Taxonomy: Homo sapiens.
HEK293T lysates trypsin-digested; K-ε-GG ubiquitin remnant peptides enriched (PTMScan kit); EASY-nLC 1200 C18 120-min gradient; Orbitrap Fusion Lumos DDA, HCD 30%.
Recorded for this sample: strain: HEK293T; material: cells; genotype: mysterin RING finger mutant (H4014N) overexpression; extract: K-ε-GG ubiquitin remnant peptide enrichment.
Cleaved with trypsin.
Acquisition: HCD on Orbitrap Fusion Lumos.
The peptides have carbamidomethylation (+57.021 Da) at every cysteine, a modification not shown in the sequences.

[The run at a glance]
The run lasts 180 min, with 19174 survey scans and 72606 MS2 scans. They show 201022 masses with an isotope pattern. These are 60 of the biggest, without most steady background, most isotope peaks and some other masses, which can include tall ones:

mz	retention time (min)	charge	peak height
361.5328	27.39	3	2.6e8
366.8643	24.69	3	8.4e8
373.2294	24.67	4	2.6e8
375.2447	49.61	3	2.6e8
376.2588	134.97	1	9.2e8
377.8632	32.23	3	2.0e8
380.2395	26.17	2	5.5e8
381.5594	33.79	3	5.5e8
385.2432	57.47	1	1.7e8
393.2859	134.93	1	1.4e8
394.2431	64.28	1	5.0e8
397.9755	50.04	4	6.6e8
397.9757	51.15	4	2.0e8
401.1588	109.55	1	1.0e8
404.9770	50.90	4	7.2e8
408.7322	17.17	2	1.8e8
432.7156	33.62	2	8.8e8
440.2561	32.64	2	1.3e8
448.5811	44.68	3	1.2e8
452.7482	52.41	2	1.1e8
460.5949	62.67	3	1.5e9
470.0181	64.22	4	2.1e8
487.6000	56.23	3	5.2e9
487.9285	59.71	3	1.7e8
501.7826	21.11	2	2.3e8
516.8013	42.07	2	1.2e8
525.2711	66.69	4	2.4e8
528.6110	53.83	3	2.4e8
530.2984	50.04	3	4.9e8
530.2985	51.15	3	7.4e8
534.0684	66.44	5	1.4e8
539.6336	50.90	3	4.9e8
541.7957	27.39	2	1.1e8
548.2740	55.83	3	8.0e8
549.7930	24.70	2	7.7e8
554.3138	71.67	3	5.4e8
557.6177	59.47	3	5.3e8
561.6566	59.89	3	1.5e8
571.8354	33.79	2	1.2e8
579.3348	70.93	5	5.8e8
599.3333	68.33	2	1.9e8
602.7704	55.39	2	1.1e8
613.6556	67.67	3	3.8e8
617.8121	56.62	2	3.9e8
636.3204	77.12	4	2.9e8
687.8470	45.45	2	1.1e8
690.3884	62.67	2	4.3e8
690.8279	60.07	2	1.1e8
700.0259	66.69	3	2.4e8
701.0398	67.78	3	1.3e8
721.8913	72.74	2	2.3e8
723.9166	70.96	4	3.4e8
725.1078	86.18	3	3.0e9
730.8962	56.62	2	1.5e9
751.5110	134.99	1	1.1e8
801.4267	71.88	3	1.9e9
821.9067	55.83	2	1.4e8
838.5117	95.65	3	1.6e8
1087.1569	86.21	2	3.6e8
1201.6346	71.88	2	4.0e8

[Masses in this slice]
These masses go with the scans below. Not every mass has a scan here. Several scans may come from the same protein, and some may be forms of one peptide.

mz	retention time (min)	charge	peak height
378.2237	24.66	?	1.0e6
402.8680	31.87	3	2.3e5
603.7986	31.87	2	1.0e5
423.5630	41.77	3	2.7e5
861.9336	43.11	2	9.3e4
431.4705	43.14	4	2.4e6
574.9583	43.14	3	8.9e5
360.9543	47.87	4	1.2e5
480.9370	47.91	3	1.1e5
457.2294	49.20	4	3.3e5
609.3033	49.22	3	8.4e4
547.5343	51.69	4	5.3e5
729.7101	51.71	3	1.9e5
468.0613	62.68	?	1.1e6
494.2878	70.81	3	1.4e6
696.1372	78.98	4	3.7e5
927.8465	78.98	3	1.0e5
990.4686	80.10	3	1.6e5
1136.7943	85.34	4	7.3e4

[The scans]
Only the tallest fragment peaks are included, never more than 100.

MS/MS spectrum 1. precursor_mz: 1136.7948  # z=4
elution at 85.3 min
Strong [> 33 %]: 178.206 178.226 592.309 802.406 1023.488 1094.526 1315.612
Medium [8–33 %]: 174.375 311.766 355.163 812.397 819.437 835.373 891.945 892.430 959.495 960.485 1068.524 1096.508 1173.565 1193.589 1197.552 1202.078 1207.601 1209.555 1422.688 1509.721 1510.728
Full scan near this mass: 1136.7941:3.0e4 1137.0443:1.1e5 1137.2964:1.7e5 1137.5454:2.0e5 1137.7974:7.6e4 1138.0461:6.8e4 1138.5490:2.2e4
Annotated peaks: no ion series assigned
Potential peptides: no confident match

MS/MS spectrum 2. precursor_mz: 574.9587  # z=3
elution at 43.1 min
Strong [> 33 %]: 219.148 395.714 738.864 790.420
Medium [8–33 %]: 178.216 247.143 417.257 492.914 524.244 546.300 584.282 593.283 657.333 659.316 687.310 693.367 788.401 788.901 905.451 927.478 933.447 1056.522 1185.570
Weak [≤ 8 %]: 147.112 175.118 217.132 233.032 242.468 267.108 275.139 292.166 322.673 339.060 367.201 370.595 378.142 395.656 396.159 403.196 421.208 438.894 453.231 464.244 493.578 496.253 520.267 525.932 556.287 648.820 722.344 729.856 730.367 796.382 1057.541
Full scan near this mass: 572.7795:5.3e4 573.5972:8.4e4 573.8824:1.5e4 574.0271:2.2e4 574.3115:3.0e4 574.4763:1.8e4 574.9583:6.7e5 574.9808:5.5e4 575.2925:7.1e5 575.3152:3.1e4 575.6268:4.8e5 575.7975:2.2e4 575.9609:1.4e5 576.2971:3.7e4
Annotated peaks: {"y1": 175.118, "a2": 219.148, "b2": 247.143, "internal EH": 267.108, "internal YK": 292.166, "y5++": 395.714, "internal YKE-H2O": 403.196, "y2": 417.257, "internal YKE": 421.208, "y6++": 464.244, "y10+++": 492.914, "internal KEEH": 524.244, "y11+++": 525.932, "y3": 546.300, "y8-H2O++": 584.282, "y8++": 593.283, "y9-NH3++": 648.820, "y9++": 657.333, "y4": 693.367, "y10-H2O++": 729.856, "y10++": 738.864, "y11++": 788.401, "y11++ iso1": 788.901, "y5": 790.420, "b6": 796.382, "a7": 905.451, "y6": 927.478, "b7": 933.447, "y7": 1056.522, "y8": 1185.570}
Potential peptides: {"FVYKEEHPFEK[GG]R": "99%"}

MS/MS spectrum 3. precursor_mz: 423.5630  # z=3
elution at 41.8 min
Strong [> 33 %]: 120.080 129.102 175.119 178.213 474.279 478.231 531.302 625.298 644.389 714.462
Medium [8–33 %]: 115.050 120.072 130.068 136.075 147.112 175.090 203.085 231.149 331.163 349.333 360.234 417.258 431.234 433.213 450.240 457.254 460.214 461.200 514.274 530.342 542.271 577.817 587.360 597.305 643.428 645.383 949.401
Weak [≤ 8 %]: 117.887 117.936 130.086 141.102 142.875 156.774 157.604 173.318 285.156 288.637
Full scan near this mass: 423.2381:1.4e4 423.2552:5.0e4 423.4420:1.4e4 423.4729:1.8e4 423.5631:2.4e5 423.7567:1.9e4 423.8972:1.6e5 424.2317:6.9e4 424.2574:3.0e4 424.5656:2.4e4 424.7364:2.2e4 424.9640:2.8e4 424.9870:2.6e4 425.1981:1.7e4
Annotated peaks: {"F immonium": 120.080, "y1": 175.119, "b3": 331.163, "y2": 417.258, "b4-H2O": 460.214, "b4-NH3": 461.200, "b4": 478.231, "y3-NH3": 514.274, "y3": 531.302, "a5": 597.305, "b5": 625.298, "y4": 644.389}
Potential peptides: {"KSDFFINK[GG]R": "99%"}

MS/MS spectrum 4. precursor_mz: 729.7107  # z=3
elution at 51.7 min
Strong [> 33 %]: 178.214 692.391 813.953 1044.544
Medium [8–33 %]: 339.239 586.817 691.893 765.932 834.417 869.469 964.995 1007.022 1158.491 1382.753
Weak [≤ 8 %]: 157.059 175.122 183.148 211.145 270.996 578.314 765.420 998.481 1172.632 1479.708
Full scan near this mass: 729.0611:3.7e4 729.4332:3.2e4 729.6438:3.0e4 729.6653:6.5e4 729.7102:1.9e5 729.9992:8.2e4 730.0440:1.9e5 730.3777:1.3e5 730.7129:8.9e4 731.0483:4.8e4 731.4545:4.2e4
Annotated peaks: {"b2-H2O": 157.059, "y1": 175.122, "internal PI-CO": 183.148, "internal PI": 211.145, "internal PIK": 339.239, "y9-NH3++": 578.314, "y9++": 586.817, "y11++": 691.893, "y11++ iso1": 692.391, "y12++": 765.420, "y13++": 813.953, "y6": 834.417, "y14-NH3++": 869.469, "b18-NH3++": 998.481, "b18++": 1007.022, "y8": 1044.544, "y9": 1172.632, "y11": 1382.753}
Potential peptides: {"SSGSNQPFPIKPLSESK[GG]NR": "90%"}

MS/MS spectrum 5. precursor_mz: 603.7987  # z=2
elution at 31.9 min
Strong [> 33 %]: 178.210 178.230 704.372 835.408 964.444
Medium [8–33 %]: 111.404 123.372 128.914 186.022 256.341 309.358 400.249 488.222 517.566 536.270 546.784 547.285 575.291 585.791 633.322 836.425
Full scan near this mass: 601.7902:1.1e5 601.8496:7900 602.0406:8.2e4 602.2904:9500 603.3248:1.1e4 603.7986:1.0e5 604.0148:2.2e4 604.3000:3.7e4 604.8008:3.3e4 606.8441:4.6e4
Annotated peaks: {"y6": 633.322, "y7": 704.372, "y8": 835.408, "y9": 964.444}
Potential peptides: {"K[GG]EMASGVNTR": "90%"}

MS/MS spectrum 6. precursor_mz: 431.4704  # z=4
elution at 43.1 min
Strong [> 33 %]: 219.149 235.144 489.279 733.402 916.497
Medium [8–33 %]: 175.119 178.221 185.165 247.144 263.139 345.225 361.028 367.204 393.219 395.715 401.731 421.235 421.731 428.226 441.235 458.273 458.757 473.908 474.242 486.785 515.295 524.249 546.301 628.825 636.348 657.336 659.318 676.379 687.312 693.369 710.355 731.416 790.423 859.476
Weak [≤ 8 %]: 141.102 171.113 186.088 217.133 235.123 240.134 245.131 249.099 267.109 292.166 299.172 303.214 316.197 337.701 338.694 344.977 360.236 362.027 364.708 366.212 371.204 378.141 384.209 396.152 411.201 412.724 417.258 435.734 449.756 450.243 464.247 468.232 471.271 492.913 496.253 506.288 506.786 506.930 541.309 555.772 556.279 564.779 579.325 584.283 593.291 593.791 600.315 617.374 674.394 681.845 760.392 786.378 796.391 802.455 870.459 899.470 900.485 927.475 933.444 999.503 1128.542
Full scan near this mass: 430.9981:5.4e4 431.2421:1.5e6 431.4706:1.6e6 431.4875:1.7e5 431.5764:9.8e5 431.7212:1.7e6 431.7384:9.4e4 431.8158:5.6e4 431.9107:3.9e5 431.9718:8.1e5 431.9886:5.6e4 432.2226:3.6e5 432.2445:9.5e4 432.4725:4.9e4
Same neutral mass as scan 2, at another charge and at about the same time. The peaks in common include that scan's y4, y5, y5++, y6, y6++, y8++, y9++ and y10+++.
Annotated peaks: {"y1": 175.119, "a2": 219.149, "b2": 247.144, "y5++": 395.715, "y2": 417.258, "y6++": 464.247, "y10+++": 492.913, "y3": 546.301, "y8-H2O++": 584.283, "y8++": 593.291, "y8++ iso1": 593.791, "y9++": 657.336, "y4": 693.369, "y5": 790.423, "b6": 796.391, "y6": 927.475, "b7": 933.444}
Potential peptides: {"FVYKEEHPFEK[GG]R": "99%"}

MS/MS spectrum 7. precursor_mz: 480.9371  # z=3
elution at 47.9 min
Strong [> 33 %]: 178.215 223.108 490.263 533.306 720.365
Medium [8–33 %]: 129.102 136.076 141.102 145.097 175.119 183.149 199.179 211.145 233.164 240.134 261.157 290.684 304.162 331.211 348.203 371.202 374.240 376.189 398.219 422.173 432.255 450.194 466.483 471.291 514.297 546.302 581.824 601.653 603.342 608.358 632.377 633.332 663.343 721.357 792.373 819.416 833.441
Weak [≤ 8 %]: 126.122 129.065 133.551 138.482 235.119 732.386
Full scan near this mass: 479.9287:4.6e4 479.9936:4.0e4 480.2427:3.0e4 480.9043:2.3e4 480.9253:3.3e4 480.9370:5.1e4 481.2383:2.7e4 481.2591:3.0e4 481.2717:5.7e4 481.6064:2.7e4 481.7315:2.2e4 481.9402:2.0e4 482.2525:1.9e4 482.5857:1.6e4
Annotated peaks: {"y1": 175.119, "a2": 233.164, "b2": 261.157, "y2": 304.162, "internal LHP": 348.203, "b3": 398.219, "y3": 546.302, "y9-H2O++": 581.824, "b5": 608.358, "y4": 633.332, "y5": 720.365, "y6": 833.441}
Potential peptides: {"FLHPLLSSK[GG]ER": "99%"}

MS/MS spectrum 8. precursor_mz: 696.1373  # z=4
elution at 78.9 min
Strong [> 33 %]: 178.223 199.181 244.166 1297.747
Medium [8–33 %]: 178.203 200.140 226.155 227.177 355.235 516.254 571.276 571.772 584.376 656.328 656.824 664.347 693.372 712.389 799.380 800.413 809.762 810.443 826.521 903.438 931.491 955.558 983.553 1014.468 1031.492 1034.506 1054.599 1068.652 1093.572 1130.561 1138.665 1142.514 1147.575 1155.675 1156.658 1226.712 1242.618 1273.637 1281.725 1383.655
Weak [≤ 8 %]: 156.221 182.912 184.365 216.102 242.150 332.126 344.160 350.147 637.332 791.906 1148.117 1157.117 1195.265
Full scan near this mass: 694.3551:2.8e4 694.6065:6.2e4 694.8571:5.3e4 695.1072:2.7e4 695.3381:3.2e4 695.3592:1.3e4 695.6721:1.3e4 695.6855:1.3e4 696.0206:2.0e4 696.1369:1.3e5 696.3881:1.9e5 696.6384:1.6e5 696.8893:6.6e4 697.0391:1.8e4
Annotated peaks: {"a2": 199.181, "y2-H2O": 226.155, "b2": 227.177, "internal IQ": 242.150, "y2": 244.166, "internal SQQ": 344.160, "internal PDH": 350.147, "b3": 355.235, "y5": 584.376, "b12++": 693.372, "y21+++": 809.762, "y6": 826.521, "y7": 955.558, "y8": 1068.652, "y9-NH3": 1138.665, "y9": 1155.675, "y20-NH3++": 1157.117, "y10": 1226.712, "y11": 1297.747}
Potential peptides: {"LIQPDHPQISQQVAASLEK[GG]NLIPK": "90%"}

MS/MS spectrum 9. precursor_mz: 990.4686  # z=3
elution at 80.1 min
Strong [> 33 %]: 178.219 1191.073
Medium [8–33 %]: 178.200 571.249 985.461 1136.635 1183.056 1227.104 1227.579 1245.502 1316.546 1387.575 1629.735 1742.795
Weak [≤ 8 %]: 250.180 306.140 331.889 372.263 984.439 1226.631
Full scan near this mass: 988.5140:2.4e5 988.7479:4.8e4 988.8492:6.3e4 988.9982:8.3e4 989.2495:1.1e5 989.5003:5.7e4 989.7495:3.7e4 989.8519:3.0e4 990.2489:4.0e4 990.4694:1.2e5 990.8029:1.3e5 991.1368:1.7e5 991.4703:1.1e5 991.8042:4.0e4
Annotated peaks: {"b6-H2O": 571.249, "y10": 984.439, "y18++": 985.461, "y22++": 1191.073, "b12": 1227.579, "y12": 1245.502, "y13": 1316.546, "y14": 1387.575, "y15": 1629.735, "y16": 1742.795}
Potential peptides: {"SSNQTAPSLNNIIK[GG]AATCEGSESSGFGK": "90%"}

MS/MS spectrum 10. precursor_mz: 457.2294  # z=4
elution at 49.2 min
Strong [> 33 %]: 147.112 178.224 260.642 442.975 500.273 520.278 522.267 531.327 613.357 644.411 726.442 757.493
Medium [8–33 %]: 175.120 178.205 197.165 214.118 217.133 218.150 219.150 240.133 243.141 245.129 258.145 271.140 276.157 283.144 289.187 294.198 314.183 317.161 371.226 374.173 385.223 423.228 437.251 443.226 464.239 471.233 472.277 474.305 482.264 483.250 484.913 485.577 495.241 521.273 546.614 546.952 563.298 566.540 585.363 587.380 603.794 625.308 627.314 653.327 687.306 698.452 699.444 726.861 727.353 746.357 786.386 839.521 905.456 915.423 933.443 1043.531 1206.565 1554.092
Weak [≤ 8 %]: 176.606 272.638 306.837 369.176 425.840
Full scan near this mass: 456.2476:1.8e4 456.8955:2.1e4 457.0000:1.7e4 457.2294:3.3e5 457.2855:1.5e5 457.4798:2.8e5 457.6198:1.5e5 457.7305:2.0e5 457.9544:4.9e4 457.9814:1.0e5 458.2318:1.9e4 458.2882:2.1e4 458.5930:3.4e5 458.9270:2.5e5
Annotated peaks: {"y1": 147.112, "y2-H2O": 258.145, "y4++": 260.642, "y2": 276.157, "internal PFE": 374.173, "y3": 423.228, "y11+++": 484.913, "y4": 520.278, "y8++": 522.267, "y9++": 603.794, "y10++": 653.327, "y11++": 726.861, "y6": 786.386, "y7": 915.423, "y8": 1043.531, "y9": 1206.565}
Potential peptides: {"MK[GG]FVYKEEHPFEK": "99%"}

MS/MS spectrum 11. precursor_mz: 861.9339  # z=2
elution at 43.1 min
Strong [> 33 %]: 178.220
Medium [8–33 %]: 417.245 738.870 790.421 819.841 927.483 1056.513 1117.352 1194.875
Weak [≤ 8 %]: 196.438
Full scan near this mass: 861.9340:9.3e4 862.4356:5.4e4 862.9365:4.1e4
The same neutral mass as scan 2, in a different charge state and at about the same time. Shared peaks include scan 2's y5, y6, y7 and y10++.
Annotated peaks: {"y10++": 738.870, "y5": 790.421, "y6": 927.483, "y7": 1056.513}
Potential peptides: {"FVYKEEHPFEK[GG]R": "90%"}

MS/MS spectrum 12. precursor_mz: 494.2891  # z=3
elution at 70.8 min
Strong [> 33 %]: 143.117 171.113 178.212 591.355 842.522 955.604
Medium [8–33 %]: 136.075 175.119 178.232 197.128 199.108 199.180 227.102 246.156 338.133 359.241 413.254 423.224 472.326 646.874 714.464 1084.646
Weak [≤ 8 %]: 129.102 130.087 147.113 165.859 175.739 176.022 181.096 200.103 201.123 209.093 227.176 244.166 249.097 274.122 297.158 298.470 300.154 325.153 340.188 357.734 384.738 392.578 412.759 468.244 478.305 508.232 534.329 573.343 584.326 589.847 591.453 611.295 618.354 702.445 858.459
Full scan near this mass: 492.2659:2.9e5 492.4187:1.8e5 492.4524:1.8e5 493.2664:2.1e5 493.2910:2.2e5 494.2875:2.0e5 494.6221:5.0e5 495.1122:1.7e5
Annotated peaks: {"a2": 143.117, "b2": 171.113, "y1": 175.119, "internal EP-CO": 199.108, "internal LI-CO": 199.180, "internal EP-H2O": 209.093, "internal EP": 227.102, "internal LI": 227.176, "y2": 246.156, "b3": 300.154, "internal LEP": 340.188, "y5++": 357.734, "y3": 359.241, "y6-NH3++": 413.254, "internal PEIQ": 468.244, "y4": 472.326, "y7++": 478.305, "y9++": 591.355, "b10++": 618.354, "y10-H2O++": 646.874, "y5": 714.464, "y6": 842.522, "y7": 955.604, "y8": 1084.646}
Potential peptides: {"GLEPEIQK[GG]LIAR": "99%"}

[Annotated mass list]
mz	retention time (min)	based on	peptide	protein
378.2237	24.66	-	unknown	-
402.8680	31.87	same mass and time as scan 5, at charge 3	K[GG]EMASGVNTR	ATP6V0A1
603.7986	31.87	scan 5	K[GG]EMASGVNTR	ATP6V0A1
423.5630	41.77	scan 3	KSDFFINK[GG]R	HERC4
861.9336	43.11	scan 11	FVYKEEHPFEK[GG]R	GABARAP
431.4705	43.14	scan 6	FVYKEEHPFEK[GG]R	GABARAP
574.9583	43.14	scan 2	FVYKEEHPFEK[GG]R	GABARAP
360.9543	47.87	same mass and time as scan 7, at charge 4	FLHPLLSSK[GG]ER	REEP3
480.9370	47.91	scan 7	FLHPLLSSK[GG]ER	REEP3
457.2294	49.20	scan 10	MK[GG]FVYKEEHPFEK	GABARAP
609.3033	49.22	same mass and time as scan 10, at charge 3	MK[GG]FVYKEEHPFEK	GABARAP
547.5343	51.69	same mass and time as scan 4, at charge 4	SSGSNQPFPIKPLSESK[GG]NR	ZDHHC20
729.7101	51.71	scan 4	SSGSNQPFPIKPLSESK[GG]NR	ZDHHC20
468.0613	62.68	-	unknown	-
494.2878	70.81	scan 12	GLEPEIQK[GG]LIAR	CEP131
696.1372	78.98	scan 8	LIQPDHPQISQQVAASLEK[GG]NLIPK	HERC4
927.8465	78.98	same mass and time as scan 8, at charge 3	LIQPDHPQISQQVAASLEK[GG]NLIPK	HERC4
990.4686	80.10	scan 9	SSNQTAPSLNNIIK[GG]AATCEGSESSGFGK	CEP131
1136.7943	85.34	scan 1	unknown	-

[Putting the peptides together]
- Scans 2, 6, 10 and 11: 2 peptides of Gamma-aminobutyric acid receptor-associated protein (GABARAP, O95166). These scans cover residues 1-14 of its 117 residues.
- Scans 3 and 8: 2 peptides of Probable E3 ubiquitin-protein ligase HERC4 (HERC4, Q5GLZ8). These scans cover residues 27-35 and 470-493 of its 1057 residues.
- Scans 9 and 12: 2 peptides of Centrosomal protein of 131 kDa (CEP131, Q9UPN4). These scans cover residues 201-228 and 710-721 of its 1083 residues.